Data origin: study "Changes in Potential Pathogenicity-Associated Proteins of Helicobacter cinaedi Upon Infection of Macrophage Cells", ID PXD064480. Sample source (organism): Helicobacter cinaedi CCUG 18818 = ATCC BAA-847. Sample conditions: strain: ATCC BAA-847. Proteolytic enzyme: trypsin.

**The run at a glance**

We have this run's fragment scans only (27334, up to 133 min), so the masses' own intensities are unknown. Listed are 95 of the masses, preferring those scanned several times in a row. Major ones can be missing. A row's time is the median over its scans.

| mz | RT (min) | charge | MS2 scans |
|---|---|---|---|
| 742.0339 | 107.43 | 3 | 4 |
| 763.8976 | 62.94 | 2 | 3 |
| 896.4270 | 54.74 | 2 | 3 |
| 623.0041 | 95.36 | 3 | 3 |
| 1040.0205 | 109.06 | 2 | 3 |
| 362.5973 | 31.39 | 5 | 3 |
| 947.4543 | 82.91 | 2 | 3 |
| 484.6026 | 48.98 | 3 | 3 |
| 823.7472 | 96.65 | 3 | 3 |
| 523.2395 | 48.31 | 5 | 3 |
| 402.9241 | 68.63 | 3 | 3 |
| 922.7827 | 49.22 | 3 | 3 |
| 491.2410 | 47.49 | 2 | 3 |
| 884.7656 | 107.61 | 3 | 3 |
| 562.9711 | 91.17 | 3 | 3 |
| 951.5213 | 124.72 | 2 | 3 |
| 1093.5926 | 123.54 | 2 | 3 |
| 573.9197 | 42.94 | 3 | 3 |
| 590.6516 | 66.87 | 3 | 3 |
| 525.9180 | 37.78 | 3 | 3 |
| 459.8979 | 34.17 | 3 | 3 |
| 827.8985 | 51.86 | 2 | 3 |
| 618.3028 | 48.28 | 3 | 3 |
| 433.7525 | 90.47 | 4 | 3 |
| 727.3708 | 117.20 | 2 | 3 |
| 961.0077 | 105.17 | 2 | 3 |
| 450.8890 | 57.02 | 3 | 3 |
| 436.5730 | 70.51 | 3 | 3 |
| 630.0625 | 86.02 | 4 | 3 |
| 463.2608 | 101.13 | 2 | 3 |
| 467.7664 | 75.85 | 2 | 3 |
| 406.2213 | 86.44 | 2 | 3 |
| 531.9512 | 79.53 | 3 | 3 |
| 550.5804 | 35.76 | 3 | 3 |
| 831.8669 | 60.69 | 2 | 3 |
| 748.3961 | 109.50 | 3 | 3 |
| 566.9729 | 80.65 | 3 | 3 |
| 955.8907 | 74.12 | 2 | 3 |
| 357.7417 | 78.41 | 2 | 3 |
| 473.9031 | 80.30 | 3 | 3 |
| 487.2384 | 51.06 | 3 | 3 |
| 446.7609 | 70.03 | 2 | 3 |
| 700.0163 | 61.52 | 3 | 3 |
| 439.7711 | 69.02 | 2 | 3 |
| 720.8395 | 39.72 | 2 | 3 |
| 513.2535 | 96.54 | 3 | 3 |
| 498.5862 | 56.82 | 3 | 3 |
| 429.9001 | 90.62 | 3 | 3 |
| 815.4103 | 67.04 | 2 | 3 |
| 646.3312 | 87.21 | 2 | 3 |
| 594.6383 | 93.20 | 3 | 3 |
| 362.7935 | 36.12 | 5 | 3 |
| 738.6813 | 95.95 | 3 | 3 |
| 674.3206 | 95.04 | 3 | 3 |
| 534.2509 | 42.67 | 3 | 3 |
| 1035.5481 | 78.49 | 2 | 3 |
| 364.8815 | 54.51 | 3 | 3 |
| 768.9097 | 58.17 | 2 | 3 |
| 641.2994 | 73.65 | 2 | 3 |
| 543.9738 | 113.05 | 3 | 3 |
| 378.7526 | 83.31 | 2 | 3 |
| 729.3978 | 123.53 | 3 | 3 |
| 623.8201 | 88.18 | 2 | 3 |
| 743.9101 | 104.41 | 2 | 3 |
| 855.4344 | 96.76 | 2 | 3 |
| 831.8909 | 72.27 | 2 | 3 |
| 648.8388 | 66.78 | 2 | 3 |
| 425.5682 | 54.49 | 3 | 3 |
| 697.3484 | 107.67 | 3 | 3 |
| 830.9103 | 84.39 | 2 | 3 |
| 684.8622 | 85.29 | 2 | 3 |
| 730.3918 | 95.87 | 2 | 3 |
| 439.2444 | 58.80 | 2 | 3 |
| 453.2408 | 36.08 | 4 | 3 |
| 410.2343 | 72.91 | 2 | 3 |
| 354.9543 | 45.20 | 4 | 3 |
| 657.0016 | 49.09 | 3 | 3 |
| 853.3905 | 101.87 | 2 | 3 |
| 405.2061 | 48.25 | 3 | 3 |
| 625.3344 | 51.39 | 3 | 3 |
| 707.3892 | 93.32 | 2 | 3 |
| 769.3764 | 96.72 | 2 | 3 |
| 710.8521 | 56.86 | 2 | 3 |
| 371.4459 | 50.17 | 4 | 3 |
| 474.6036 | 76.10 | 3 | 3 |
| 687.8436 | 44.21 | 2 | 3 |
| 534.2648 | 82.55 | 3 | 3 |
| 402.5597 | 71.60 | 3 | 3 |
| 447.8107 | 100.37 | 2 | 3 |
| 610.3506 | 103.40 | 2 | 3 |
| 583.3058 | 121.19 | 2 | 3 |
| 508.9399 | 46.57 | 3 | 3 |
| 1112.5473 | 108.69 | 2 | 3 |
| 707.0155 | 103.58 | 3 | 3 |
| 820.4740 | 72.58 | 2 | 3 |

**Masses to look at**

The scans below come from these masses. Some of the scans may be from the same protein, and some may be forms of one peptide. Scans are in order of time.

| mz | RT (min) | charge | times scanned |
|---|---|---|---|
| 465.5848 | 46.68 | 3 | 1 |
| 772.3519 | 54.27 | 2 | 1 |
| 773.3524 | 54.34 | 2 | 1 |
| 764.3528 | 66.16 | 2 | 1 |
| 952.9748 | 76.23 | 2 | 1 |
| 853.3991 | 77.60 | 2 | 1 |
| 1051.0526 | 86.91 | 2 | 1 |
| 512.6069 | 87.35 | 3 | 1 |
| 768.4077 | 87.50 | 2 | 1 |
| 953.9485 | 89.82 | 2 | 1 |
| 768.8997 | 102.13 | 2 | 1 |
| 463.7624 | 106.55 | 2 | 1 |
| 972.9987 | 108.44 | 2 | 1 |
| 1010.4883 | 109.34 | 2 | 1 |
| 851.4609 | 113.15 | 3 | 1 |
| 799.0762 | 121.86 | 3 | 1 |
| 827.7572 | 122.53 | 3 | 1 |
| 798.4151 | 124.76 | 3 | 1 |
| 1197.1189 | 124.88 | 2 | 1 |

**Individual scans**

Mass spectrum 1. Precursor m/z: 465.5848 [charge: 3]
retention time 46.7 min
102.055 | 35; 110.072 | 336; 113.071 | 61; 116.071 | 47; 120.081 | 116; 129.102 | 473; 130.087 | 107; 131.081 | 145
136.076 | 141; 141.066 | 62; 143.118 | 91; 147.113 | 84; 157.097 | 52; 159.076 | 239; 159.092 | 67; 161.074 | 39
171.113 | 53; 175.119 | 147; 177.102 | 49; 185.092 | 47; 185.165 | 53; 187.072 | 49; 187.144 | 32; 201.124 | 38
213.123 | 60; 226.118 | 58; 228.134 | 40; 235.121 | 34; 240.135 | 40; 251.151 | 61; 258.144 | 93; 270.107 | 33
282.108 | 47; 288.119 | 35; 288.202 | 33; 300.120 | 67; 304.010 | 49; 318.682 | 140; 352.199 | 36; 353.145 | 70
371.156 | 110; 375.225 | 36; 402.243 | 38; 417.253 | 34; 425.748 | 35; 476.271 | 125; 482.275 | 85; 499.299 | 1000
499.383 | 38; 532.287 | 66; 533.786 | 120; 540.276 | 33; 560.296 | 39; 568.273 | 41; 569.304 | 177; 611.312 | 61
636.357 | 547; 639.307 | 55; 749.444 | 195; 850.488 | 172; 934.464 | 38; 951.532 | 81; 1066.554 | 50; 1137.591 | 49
Proposed peptide: TGVADTTLHPQVR (prob. 0.99)
Annotation:
imm H	110.072
GV-CO internal	129.102
a2	131.081
b2-H2O	141.066
VA-CO internal	143.118
GV internal	157.097
b2	159.076
VA internal	171.113
y1	175.119
AD internal	187.072
PQ internal	226.118
QV internal	228.134
b3-H2O	240.135
LH internal	251.151
b3	258.144
ADT-H2O internal	270.107
ADT internal	288.119
y5^2+	318.682
TLH internal	352.199
y6^2+	375.225
y3	402.243
y7^2+	425.748
y8^2+	476.271
y4-NH3	482.275
y4	499.299
y9^2+	533.786
y10-H2O^2+	560.296
y10^2+	569.304
y5	636.357
y6	749.444
y7	850.488
y8	951.532
y9	1066.554
y10	1137.591

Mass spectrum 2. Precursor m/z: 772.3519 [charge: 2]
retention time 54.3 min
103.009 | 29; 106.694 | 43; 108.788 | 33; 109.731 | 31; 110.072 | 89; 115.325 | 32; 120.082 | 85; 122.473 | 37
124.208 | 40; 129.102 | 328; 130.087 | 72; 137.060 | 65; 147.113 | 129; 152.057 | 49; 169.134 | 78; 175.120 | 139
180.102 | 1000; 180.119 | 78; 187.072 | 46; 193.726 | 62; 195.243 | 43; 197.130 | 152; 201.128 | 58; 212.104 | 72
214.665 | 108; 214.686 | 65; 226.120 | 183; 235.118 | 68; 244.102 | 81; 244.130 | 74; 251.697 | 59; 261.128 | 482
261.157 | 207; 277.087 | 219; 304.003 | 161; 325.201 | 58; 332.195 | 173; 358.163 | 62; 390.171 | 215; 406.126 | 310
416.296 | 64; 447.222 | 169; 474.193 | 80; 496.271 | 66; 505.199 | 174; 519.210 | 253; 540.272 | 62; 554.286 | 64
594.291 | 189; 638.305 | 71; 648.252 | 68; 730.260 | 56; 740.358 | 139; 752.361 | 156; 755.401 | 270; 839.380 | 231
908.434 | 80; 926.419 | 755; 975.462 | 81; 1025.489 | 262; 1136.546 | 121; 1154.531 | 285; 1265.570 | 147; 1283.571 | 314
Proposed peptide: IM[Oxidation]EEVSSGTFDANK (prob. 0.99)
Annotation:
imm F	120.082
y1-H2O	129.102
y1-NH3	130.087
y1	147.113
DA internal	187.072
b2-CH4SO	197.130
y2-NH3	244.130
b2	261.128
y2	261.157
M[Oxidation]E internal	277.087
y3	332.195
EEV internal	358.163
b3	390.171
y4	447.222
M[Oxidation]EEV internal	505.199
b4	519.210
b5-CH4SO	554.286
y5	594.291
parent-CH4SO^2+	740.358
y7	752.361
y9	926.419
y10	1025.489
y11	1154.531
y12-H2O	1265.570

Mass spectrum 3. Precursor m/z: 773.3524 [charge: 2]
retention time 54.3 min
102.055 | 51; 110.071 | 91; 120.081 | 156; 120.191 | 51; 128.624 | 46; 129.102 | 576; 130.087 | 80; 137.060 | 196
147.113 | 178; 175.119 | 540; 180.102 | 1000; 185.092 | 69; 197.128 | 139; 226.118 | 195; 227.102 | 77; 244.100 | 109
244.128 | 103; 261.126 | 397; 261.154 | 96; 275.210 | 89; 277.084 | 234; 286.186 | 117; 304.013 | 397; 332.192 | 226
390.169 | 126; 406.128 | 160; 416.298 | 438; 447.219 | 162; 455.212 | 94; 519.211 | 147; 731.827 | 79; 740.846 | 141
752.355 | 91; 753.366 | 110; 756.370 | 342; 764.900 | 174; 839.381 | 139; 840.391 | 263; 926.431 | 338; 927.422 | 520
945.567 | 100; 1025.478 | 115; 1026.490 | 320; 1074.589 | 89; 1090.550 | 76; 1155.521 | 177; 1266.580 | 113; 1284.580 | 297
Proposed peptide: IM[Oxidation]EEVSSGTFDANK selected as M+2 (prob. 0.99)
Annotation:
imm E	102.055
imm F	120.081
y1-H2O	129.102
y1-NH3	130.087
y1	147.113
b2-CH4SO	197.128
y2-NH3	244.128
b2	261.126
y2	261.154
y3	332.192
b3	390.169
M[Oxidation]EE internal	406.128
y4	447.219
b4-CH4SO	455.212
b4	519.211
y7	752.355
y8	839.381
y8 M+1	840.391
y10	1025.478
y10 M+1	1026.490

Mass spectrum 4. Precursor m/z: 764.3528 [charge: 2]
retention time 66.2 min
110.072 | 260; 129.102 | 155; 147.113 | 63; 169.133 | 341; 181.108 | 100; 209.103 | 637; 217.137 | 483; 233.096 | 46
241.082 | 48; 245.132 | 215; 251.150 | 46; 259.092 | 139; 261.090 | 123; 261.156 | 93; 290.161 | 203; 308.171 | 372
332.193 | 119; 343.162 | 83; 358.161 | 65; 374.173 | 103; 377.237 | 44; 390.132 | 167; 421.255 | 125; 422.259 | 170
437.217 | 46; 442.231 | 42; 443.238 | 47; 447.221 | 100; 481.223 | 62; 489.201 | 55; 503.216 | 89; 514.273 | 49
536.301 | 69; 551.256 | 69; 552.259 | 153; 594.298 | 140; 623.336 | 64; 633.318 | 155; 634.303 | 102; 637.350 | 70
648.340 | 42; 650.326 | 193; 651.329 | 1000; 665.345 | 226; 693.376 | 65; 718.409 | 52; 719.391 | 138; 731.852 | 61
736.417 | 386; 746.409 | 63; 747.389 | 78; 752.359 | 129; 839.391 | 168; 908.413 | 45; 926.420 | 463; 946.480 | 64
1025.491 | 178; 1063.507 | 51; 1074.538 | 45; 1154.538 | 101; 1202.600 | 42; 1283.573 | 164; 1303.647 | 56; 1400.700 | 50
Compared with scan 2, this peptide measures about 16.00 Da lighter. Recurring here: scan 2's y1, y2, y3, y4, y7, y9, y10 and y11. Shifted by that mass: that scan's b2 to 245.132, b3 to 374.173, b4 to 503.216.
Proposed peptide: IMEEVSSGTFDANK (prob. 0.99)
Annotation:
y1-H2O	129.102
y1	147.113
a2	217.137
b2	245.132
y2	261.156
y3	332.193
EEV internal	358.161
b3	374.173
MEE internal	390.132
y4	447.221
MEEV internal	489.201
b4	503.216
y7	752.359
y8	839.391
y9-H2O	908.413
y9	926.420
y10	1025.491
y11	1154.538
y12	1283.573
Likely co-fragmented peptide: KPTQQAFVYFGSR/2 at m/z 764.90, with y8 946.480, y9 1074.538, y10 1202.600, y11 1303.647, y12 1400.700

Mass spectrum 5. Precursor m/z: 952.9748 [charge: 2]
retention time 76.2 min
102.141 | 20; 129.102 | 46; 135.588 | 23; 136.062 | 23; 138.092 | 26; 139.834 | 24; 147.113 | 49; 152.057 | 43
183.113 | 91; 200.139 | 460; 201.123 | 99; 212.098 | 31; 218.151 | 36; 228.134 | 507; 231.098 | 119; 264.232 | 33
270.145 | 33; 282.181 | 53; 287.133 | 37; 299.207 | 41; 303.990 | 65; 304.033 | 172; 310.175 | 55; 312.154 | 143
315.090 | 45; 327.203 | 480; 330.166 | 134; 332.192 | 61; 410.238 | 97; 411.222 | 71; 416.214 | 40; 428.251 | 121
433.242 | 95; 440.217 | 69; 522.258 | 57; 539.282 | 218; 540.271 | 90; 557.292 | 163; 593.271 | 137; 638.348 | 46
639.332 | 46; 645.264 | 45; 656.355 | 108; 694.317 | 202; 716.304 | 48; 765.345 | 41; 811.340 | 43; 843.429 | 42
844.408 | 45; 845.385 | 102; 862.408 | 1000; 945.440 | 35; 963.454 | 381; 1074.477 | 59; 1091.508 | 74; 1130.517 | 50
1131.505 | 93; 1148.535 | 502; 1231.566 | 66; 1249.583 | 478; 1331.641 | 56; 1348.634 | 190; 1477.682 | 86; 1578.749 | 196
Proposed peptide: NLVTEVTGQTPATC[Carbamidomethyl]TNAK (prob. 0.99)
Annotation:
y1-H2O	129.102
y1	147.113
a2	200.139
y2-NH3	201.123
y2	218.151
b2	228.134
TE internal	231.098
TPA internal	270.145
TGQ internal	287.133
a3	299.207
b3-NH3	310.175
VTE-H2O internal	312.154
b3	327.203
VTE internal	330.166
y3	332.192
b4-H2O	410.238
b4-NH3	411.222
y4-NH3	416.214
b4	428.251
y4	433.242
b5-H2O	539.282
b5-NH3	540.271
b5	557.292
y5	593.271
b6-H2O	638.348
b6-NH3	639.332
PATC[Carbamidomethyl]TN internal	645.264
b6	656.355
y6	694.317
y8-NH3	845.385
y8	862.408
y9-H2O	945.440
y9	963.454
y10-NH3	1074.477
y10	1091.508
y11-H2O	1130.517
y11-NH3	1131.505
y11	1148.535
y12-H2O	1231.566
y12	1249.583
y14	1477.682
y15	1578.749

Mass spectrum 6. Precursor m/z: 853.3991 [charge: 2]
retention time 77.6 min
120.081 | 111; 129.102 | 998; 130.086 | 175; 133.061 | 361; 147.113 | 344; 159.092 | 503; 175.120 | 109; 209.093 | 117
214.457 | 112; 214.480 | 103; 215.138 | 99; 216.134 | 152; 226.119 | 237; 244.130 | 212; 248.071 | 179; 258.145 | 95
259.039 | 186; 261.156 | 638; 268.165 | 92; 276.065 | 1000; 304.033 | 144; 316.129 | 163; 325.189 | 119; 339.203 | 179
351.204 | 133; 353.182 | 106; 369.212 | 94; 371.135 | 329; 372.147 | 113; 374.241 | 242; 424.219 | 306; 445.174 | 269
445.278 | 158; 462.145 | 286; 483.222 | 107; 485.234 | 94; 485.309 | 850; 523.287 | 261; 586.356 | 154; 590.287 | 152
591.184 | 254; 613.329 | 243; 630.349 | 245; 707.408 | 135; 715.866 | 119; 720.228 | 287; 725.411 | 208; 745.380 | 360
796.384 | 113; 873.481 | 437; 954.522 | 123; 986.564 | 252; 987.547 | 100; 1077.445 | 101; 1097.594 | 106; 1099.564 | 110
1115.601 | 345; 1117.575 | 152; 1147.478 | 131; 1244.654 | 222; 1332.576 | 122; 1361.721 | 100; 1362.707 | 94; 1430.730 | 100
Proposed peptide: DC[Carbamidomethyl]WEEIKDANALNK (prob. 0.99)
Annotation:
y1-H2O	129.102
y1-NH3	130.086
y1	147.113
imm W	159.092
y2-NH3	244.130
a2	248.071
y2	261.156
b2	276.065
WE internal	316.129
y3	374.241
WEE internal	445.174
y4	445.278
b3	462.145
b4	591.184
y6-NH3	613.329
y6	630.349
y12^2+	715.866
b5	720.228
y7	745.380
y8	873.481
y9	986.564
y10-H2O	1097.594
y10	1115.601
b9	1147.478
y11	1244.654
y12	1430.730

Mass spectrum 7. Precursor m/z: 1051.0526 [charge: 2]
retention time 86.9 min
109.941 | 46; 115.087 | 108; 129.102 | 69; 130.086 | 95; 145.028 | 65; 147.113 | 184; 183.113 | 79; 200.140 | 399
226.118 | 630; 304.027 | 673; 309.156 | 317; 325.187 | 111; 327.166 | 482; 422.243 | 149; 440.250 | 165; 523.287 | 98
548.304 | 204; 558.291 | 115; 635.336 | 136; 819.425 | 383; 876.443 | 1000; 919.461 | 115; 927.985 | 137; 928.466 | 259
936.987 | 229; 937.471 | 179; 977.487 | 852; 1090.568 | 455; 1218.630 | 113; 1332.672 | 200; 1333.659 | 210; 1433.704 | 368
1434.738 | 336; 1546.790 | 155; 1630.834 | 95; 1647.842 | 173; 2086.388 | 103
Proposed peptide: NLPQTLTNQLTGPSSGGTSVK selected as M+1 (prob. 0.99)
Annotation:
y1-H2O	129.102
y1-NH3	130.086
y1	147.113
a2	200.140
PQ internal	226.118
PQT-H2O internal	309.156
b3	325.187
PQT internal	327.166
LPQT internal	440.250
y6	548.304
y7	635.336
y9	819.425
y10	876.443
y19-H2O^2+	927.985
y19-NH3^2+	928.466
y19^2+	936.987
y11	977.487
y12	1090.568
y13	1218.630
y14	1332.672
y15	1433.704
y16	1546.790
y17-NH3	1630.834
y17	1647.842

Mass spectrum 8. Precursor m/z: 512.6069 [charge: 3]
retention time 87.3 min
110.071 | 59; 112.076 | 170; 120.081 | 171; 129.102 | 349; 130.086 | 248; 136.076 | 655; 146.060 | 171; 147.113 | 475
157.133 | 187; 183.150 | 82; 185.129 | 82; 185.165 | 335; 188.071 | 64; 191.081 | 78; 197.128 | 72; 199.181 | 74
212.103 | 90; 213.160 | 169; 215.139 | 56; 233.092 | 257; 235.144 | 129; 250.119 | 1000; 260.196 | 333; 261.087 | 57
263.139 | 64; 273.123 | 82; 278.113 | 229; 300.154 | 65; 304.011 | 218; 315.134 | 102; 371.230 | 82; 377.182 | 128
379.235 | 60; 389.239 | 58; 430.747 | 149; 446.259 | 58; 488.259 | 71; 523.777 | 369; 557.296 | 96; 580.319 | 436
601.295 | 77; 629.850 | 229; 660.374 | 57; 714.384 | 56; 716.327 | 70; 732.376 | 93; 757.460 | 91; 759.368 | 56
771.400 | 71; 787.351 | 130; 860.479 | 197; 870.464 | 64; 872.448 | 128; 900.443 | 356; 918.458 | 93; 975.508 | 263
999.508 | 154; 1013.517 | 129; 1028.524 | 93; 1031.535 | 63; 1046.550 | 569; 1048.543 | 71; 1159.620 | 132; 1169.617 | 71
Proposed peptide: NYVLADSIRDELK (prob. 0.99)
Annotation:
y1-H2O	129.102
y1-NH3	130.086
imm Y	136.076
y1	147.113
LA-CO internal	157.133
LA internal	185.129
VL-CO internal	185.165
VL internal	213.160
YV-CO internal	235.144
a2	250.119
y2	260.196
b2-NH3	261.087
YV internal	263.139
b2	278.113
LAD internal	300.154
y3-H2O	371.230
b3	377.182
y3	389.239
y7^2+	430.747
y8^2+	488.259
y9^2+	523.777
y10^2+	580.319
y11^2+	629.850
y5	660.374
y7	860.479
y8	975.508
y9	1046.550
y10	1159.620

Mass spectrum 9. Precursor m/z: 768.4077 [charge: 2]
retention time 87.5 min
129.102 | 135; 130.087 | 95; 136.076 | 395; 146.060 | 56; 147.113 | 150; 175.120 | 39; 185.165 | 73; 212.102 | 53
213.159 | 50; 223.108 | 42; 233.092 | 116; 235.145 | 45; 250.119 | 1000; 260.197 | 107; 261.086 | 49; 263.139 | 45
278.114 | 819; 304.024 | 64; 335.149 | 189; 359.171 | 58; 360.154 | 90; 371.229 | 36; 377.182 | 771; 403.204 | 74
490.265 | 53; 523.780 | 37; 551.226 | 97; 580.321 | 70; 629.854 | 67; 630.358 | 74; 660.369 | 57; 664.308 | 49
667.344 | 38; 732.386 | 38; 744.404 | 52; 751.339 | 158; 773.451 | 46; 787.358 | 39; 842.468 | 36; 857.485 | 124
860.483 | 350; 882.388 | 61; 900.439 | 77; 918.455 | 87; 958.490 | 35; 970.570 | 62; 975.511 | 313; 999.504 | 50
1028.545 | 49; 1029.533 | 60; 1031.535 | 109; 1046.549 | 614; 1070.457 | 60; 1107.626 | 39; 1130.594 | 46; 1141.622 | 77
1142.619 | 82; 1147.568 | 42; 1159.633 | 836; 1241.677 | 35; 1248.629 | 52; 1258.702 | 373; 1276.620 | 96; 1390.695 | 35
Same neutral mass as scan 8, in a different charge state and at about the same time. Recurring here: that scan's y5, y7, y8, y9, y9^2+, y10, y10^2+ and y11^2+.
Proposed peptide: NYVLADSIRDELK (prob. 0.99)
Annotation:
y1-H2O	129.102
y1-NH3	130.087
imm Y	136.076
y1	147.113
VL-CO internal	185.165
VL internal	213.159
YV-CO internal	235.145
a2	250.119
y2	260.197
b2-NH3	261.086
YV internal	263.139
b2	278.114
b3-H2O	359.171
b3-NH3	360.154
y3-H2O	371.229
b3	377.182
b4	490.265
y9^2+	523.780
y10^2+	580.321
y11^2+	629.854
y11^2+ M+1	630.358
y5	660.369
y6	773.451
y7-H2O	842.468
y7	860.483
y8-NH3	958.490
y8	975.511
y9-H2O	1028.545
y9	1046.549
y10-H2O	1141.622
y10-H2O M+1	1142.619
b10	1147.568
y10	1159.633
y11-NH3	1241.677
a11	1248.629
y11	1258.702
b11	1276.620

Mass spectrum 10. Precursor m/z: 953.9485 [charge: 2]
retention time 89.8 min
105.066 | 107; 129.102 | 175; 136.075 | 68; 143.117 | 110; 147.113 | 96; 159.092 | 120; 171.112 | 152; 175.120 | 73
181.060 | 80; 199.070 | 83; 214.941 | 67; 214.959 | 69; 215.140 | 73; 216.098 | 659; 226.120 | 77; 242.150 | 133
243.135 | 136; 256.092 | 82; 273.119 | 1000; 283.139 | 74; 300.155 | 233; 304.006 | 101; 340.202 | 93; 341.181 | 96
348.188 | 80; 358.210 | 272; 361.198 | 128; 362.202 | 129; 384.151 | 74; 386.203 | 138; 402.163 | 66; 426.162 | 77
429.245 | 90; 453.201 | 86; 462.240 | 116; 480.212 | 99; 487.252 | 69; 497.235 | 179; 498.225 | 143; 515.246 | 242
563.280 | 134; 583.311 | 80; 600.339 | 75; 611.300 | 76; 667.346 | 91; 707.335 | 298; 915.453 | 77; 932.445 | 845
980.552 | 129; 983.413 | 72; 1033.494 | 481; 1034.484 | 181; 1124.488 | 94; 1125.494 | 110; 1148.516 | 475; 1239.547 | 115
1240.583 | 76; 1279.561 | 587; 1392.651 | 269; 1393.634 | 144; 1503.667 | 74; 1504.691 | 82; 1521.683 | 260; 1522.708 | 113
Proposed peptide: SQGIEIMDTPQGSTWEK (prob. 0.99)
Annotation:
y1-H2O	129.102
GI-CO internal	143.117
y1	147.113
imm W	159.092
GI internal	171.112
b2-NH3	199.070
IE-CO internal	215.140
b2	216.098
PQ internal	226.120
IE internal	243.135
b3-NH3	256.092
b3	273.119
PQG internal	283.139
GIE internal	300.155
a4	358.210
b4	386.203
a5	487.252
b5-H2O	497.235
b5	515.246
y4	563.280
b6-NH3	611.300
y6	707.335
y8	932.445
y9	1033.494
y10	1148.516
y11	1279.561
y12	1392.651
y13-H2O	1503.667
y13	1521.683

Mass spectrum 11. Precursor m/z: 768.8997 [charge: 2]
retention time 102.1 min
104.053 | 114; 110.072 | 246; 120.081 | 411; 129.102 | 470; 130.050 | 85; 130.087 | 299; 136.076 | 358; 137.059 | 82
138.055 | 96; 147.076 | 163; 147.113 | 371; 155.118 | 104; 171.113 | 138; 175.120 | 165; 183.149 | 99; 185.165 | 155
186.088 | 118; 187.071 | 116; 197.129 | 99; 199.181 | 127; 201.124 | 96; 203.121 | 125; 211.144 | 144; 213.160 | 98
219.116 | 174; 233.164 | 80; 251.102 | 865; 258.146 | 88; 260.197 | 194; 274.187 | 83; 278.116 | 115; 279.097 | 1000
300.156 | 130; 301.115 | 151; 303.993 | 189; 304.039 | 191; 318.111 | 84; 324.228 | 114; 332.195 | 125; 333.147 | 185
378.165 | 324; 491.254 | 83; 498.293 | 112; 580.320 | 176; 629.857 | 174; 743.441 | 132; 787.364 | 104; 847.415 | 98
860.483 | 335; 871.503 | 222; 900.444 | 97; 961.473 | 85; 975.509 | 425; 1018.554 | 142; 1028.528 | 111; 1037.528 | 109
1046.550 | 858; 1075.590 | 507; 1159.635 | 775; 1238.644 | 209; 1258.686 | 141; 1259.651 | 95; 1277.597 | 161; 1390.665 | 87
Relative to scan 9, the neutral mass is about 0.98 Da heavier. Shared peaks include scan 9's y2, y7, y8, y9, y10, y10^2+, y11 and y11^2+. Shifted by that mass: that scan's b2 to 279.097, b3 to 378.165, b4 to 491.254, b11 to 1277.597.
Proposed peptide: N[Deamidated]YVLADSIRDELK (prob. 0.95)
Annotation:
y1-H2O	129.102
y1-NH3	130.087
imm Y	136.076
y1	147.113
VL-CO internal	185.165
AD internal	187.071
SI internal	201.124
VL internal	213.160
a2	251.102
y2	260.197
b2	279.097
LAD internal	300.156
b3	378.165
b4	491.254
y10^2+	580.320
y11^2+	629.857
y7	860.483
y8	975.509
y9-H2O	1028.528
y9	1046.550
y10	1159.635
y11	1258.686
b11	1277.597

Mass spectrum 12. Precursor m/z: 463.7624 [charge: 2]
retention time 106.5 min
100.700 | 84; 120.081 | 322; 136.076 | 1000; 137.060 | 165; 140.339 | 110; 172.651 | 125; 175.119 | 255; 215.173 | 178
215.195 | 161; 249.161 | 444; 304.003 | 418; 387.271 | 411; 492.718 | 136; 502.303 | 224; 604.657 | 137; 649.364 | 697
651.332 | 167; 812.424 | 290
Proposed peptide: no reliable match

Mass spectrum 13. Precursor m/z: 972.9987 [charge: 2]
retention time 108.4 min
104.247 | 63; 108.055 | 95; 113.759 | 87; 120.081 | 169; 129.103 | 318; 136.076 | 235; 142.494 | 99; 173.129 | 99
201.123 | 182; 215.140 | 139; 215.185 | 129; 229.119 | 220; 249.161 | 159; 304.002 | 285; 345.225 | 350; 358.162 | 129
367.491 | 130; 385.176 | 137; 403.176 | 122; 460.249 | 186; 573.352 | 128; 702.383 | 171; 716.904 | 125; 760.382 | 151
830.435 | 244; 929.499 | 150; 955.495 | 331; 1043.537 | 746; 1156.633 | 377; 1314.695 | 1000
Proposed peptide: VESDSLGTINVQEIDLGR (prob. 0.99)
Annotation:
a2	201.123
TI internal	215.140
b2	229.119
y3	345.225
EID internal	358.162
y4	460.249
y6	702.383
y7	830.435
y8	929.499
y9	1043.537
y10	1156.633
y12	1314.695

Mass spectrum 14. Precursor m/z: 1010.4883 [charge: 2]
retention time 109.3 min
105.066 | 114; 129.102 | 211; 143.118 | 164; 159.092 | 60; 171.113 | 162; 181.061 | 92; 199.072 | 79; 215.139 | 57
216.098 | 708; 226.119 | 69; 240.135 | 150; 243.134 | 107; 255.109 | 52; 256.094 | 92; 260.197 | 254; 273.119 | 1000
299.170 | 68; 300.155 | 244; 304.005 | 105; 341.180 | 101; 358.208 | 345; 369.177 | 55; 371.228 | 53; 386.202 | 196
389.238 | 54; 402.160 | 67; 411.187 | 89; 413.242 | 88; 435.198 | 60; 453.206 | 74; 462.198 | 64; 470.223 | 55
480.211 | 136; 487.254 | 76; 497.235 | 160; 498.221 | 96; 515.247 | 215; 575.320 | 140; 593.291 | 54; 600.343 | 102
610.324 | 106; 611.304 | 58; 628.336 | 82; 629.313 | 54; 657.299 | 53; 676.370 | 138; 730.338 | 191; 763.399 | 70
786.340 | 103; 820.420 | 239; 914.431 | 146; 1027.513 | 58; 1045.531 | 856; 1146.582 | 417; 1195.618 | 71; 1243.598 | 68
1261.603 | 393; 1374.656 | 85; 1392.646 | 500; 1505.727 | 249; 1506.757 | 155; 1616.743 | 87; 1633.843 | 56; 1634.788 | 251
Relative to scan 10, the neutral mass is about 113.08 Da heavier. Shared peaks include scan 10's b2, b3, b4 and b5. Shifted by that mass: scan 10's y1 to 260.197 (y2 here), y4 to 676.370 (y5 here), y6 to 820.420 (y7 here), y8 to 1045.531 (y9 here), y9 to 1146.582 (y10 here).
Proposed peptide: SQGIEIMDTPQGSTWEKI (prob. 0.99)
Annotation:
GI-CO internal	143.118
imm W	159.092
GI internal	171.113
b2-NH3	199.072
IE-CO internal	215.139
b2	216.098
PQ internal	226.119
IE internal	243.134
b3-H2O	255.109
b3-NH3	256.094
y2	260.197
b3	273.119
QGI internal	299.170
GIE internal	300.155
a4	358.208
b4-NH3	369.177
y3-H2O	371.228
b4	386.202
y3	389.238
GIEI internal	413.242
a5	487.254
b5-H2O	497.235
b5-NH3	498.221
b5	515.247
y4	575.320
b6-H2O	610.324
b6-NH3	611.304
b6	628.336
PQGSTW internal	657.299
y5	676.370
y6	763.399
y7	820.420
y9-H2O	1027.513
y9	1045.531
y10	1146.582
y11-H2O	1243.598
y11	1261.603
y12	1392.646
y13	1505.727
y14-H2O	1616.743
y14	1634.788

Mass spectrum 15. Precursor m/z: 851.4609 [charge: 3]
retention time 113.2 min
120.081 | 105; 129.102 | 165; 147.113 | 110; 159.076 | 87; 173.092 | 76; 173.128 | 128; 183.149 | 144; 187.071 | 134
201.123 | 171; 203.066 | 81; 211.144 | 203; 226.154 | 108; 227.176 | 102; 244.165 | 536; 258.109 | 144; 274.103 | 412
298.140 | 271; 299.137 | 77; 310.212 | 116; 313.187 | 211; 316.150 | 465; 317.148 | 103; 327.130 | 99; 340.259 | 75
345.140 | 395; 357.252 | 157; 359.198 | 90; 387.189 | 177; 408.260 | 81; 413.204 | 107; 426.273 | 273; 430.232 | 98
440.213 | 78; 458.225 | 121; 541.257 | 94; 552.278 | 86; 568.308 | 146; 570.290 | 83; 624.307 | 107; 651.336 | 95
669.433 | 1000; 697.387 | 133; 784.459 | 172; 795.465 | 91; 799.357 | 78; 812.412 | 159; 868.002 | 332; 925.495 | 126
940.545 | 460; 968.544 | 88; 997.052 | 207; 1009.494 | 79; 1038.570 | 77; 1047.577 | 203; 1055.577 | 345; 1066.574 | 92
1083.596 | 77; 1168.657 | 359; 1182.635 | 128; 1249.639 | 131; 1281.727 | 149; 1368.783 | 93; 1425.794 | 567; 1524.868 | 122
Proposed peptide: LSDAATGGGSPLVGSIIDGVDPSKLPK selected as M+1 (prob. 0.99)
Annotation:
y1-H2O	129.102
y1	147.113
TG internal	159.076
AT internal	173.092
a2	173.128
PL-CO internal	183.149
DA internal	187.071
b2	201.123
SD internal	203.066
PL internal	211.144
y2-H2O	226.154
II internal	227.176
y2	244.165
DAA internal	258.109
SDA internal	274.103
b3-H2O	298.140
GGSP internal	299.137
PLV internal	310.212
PSK internal	313.187
b3	316.150
SDAA internal	345.140
y3	357.252
b4	387.189
PSKL internal	426.273
a5	430.232
b5-H2O	440.213
b5	458.225
b6-H2O	541.257
y6	669.433
y7	784.459
b10-H2O	799.357
y17^2+	868.002
y9	940.545
y20^2+	968.544
y21^2+	997.052
b12-H2O	1009.494
y22-H2O^2+	1038.570
y22^2+	1047.577
y10	1055.577
y11	1168.657
y12	1281.727
y13	1368.783
y14	1425.794
y15	1524.868

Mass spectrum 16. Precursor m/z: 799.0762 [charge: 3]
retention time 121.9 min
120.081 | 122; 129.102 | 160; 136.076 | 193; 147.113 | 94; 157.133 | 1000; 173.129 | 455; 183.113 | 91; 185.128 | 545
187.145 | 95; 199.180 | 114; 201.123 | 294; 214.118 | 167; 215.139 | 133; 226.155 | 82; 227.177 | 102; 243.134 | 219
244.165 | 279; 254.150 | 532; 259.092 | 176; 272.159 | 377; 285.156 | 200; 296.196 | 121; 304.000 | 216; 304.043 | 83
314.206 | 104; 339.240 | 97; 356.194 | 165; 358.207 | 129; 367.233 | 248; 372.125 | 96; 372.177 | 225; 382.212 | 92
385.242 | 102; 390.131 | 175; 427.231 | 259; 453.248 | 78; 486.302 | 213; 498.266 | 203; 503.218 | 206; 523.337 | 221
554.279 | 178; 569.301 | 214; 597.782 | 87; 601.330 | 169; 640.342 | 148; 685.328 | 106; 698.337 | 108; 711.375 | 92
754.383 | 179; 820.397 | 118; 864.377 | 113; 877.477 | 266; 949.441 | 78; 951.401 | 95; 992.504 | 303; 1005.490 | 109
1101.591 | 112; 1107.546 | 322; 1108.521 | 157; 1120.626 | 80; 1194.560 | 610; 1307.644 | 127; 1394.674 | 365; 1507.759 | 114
Proposed peptide: ALSIIEEMLSISN[Deamidated]DYLDKNPK selected as M+1 (prob. 0.90)
Annotation:
y1-H2O	129.102
imm Y	136.076
y1	147.113
a2	157.133
LS-CO internal	173.129
LS-H2O internal	183.113
b2	185.128
II-CO internal	199.180
LS internal	201.123
IE-CO internal	215.139
y2-H2O	226.155
II internal	227.177
IE internal	243.134
y2	244.165
b3-H2O	254.150
EE internal	259.092
b3	272.159
LSI-H2O internal	296.196
LSI internal	314.206
y3	358.207
b4-H2O	367.233
IEE internal	372.177
b4	385.242
EEM internal	390.131
y4	486.302
IEEM internal	503.218
y10^2+	597.782
y5	601.330
y13^2+	754.383
y7	877.477
y8	992.504
y17^2+	1005.490
y10	1194.560
y11	1307.644
y12	1394.674
y13	1507.759

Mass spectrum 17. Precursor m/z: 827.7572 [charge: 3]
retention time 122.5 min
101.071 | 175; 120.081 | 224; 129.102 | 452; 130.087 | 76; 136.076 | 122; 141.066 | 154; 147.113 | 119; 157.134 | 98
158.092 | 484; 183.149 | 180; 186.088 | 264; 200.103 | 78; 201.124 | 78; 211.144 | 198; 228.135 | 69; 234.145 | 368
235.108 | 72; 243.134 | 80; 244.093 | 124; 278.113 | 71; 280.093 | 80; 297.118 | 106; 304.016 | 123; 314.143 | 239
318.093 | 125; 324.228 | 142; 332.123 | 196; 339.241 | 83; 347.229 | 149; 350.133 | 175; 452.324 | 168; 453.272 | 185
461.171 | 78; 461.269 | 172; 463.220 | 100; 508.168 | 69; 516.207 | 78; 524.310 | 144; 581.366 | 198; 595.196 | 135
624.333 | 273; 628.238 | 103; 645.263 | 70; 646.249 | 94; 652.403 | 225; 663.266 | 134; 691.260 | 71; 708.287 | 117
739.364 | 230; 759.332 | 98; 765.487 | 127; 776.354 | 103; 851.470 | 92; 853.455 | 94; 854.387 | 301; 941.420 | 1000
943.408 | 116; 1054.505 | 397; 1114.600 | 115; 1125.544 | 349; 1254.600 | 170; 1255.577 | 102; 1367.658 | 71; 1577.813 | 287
Proposed peptide: NAQDSFIKPLLEALSDDYNISK (prob. 0.99)
Annotation:
imm Q	101.071
imm F	120.081
y1-H2O	129.102
y1-NH3	130.087
imm Y	136.076
y1	147.113
a2	158.092
PL-CO internal	183.149
b2	186.088
AQ internal	200.103
LS internal	201.124
PL internal	211.144
NI internal	228.135
y2	234.145
SF internal	235.108
LE internal	243.134
QD internal	244.093
YN internal	278.113
b3-NH3	297.118
b3	314.143
SDD internal	318.093
PLL internal	324.228
DSF-H2O internal	332.123
IKP internal	339.241
y3	347.229
DSF internal	350.133
IKPL internal	452.324
PLLE internal	453.272
y4	461.269
DSFI internal	463.220
DDYN internal	508.168
b5	516.207
PLLEA internal	524.310
y5	624.333
b6-H2O	645.263
b6-NH3	646.249
b6	663.266
y6	739.364
b7-NH3	759.332
b7	776.354
y15^2+	853.455
y7	854.387
y8	941.420
y9	1054.505
b10	1114.600
y10	1125.544
y11	1254.600
y12	1367.658
y14	1577.813

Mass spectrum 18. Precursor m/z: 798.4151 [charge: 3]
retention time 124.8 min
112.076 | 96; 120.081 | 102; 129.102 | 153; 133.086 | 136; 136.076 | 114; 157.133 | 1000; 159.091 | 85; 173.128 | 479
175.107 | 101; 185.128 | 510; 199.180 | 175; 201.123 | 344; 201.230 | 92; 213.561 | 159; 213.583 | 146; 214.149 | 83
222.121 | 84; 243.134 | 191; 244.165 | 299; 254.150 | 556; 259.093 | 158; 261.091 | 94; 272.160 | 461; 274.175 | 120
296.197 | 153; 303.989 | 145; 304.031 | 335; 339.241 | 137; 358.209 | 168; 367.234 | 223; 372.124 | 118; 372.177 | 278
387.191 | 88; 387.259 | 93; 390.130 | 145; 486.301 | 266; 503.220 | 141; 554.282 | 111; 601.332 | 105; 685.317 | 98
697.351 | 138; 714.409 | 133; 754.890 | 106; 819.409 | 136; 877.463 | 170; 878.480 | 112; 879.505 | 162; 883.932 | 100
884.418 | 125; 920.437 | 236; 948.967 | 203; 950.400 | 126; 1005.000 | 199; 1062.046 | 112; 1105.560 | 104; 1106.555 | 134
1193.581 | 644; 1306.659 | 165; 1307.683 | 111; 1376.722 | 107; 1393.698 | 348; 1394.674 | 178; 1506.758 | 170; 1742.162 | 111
Proposed peptide: ALSIIEEMLSISNDYLDKNPK (prob. 0.99)
Annotation:
y1-H2O	129.102
imm Y	136.076
a2	157.133
LS-CO internal	173.128
b2	185.128
LS internal	201.123
IE internal	243.134
y2	244.165
b3-H2O	254.150
EE internal	259.093
EM internal	261.091
b3	272.160
y3	358.209
b4-H2O	367.234
EEM-H2O internal	372.124
IEE internal	372.177
EEM internal	390.130
y4	486.301
IEEM internal	503.220
y5	601.332
y12^2+	697.351
y6	714.409
y14^2+	819.409
y7	877.463
y15^2+	883.932
y17^2+	1005.000
y9	1106.555
y10	1193.581
y11	1306.659
y12	1393.698
y13	1506.758

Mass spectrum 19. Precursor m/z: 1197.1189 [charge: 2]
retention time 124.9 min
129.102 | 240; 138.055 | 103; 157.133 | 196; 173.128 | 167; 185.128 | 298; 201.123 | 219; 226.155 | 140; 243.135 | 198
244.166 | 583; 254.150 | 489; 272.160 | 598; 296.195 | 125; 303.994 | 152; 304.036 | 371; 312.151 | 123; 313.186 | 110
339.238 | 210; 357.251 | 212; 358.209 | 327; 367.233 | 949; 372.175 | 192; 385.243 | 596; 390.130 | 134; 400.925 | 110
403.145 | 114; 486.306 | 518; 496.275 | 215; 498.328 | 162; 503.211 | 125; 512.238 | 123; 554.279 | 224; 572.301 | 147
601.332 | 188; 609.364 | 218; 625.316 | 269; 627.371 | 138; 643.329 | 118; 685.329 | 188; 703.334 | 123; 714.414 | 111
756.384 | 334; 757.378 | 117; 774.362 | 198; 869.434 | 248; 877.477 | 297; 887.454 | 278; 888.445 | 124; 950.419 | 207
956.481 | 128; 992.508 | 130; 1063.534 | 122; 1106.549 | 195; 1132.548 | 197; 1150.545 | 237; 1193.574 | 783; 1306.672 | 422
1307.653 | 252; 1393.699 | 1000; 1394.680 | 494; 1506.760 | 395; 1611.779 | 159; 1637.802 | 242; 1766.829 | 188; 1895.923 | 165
Same neutral mass as scan 18, at another charge and at about the same time. Recurring here: scan 18's y5, y6, y7, y9, y10, y11, y12 and y13.
Proposed peptide: ALSIIEEMLSISNDYLDKNPK (prob. 0.99)
Annotation:
y1-H2O	129.102
a2	157.133
LS-CO internal	173.128
b2	185.128
LS internal	201.123
y2-H2O	226.155
IE internal	243.135
y2	244.166
b3-H2O	254.150
b3	272.160
a4	357.251
y3	358.209
b4-H2O	367.233
IEE internal	372.175
b4	385.243
EEM internal	390.130
y4	486.306
b5	498.328
y5	601.332
b6-H2O	609.364
b6	627.371
y6	714.414
b8-H2O	869.434
y7	877.477
b8	887.454
y8	992.508
y9	1106.549
y10	1193.574
y11	1306.672
y12	1393.699
y13	1506.760
y14	1637.802
y16	1895.923

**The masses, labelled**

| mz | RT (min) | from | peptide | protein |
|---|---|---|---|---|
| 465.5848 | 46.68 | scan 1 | TGVADTTLHPQVR | Conjugal transfer protein TraF (A0ABN0BBU4) |
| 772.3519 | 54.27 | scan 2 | IM[Oxidation]EEVSSGTFDANK | Conjugal transfer protein TraF (A0ABN0BBU4) |
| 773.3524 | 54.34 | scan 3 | IM[Oxidation]EEVSSGTFDANK selected as M+2 | Conjugal transfer protein TraF (A0ABN0BBU4) |
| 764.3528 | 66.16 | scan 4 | IMEEVSSGTFDANK | Conjugal transfer protein TraF (A0ABN0BBU4) |
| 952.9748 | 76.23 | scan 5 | NLVTEVTGQTPATC[Carbamidomethyl]TNAK | Conjugal transfer protein TraF (A0ABN0BBU4) |
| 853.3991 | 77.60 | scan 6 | DC[Carbamidomethyl]WEEIKDANALNK | Conjugal transfer protein TraF (A0ABN0BBU4) |
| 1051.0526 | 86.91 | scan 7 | NLPQTLTNQLTGPSSGGTSVK selected as M+1 | Conjugal transfer protein TraF (A0ABN0BBU4) |
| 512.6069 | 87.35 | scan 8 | NYVLADSIRDELK | cysS |
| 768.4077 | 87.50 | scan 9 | NYVLADSIRDELK | cysS |
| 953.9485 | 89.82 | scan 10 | SQGIEIMDTPQGSTWEK | cysS |
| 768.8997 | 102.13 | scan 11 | N[Deamidated]YVLADSIRDELK | cysS |
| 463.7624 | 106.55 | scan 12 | unlabelled | - |
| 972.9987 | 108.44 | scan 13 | VESDSLGTINVQEIDLGR | Conjugal transfer protein TraF (A0ABN0BBU4) |
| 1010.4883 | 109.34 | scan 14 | SQGIEIMDTPQGSTWEKI | cysS |
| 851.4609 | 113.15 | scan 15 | LSDAATGGGSPLVGSIIDGVDPSKLPK selected as M+1 | Conjugal transfer protein TraF (A0ABN0BBU4) |
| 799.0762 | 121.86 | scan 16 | ALSIIEEMLSISN[Deamidated]DYLDKNPK selected as M+1 | cysS |
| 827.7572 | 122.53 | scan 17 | NAQDSFIKPLLEALSDDYNISK | cysS |
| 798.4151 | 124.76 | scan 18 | ALSIIEEMLSISNDYLDKNPK | cysS |
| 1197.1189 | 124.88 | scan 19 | ALSIIEEMLSISNDYLDKNPK | cysS |

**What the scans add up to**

- Scans 1, 2, 3, 4, 5, 6, 7, 13 and 15: 7 peptides of Conjugal transfer protein TraF (HCCG_01583, A0ABN0BBU4). These scans cover residues 86-106, 138-169, 174-214, 272-289 and 456-468 of its 577 residues.
- Scans 8, 9, 10, 11, 14, 16, 17, 18 and 19: 5 peptides of Cysteine--tRNA ligase (cysS, A0ABN0B845). These scans cover residues 375-417 and 474-504 of its 504 residues.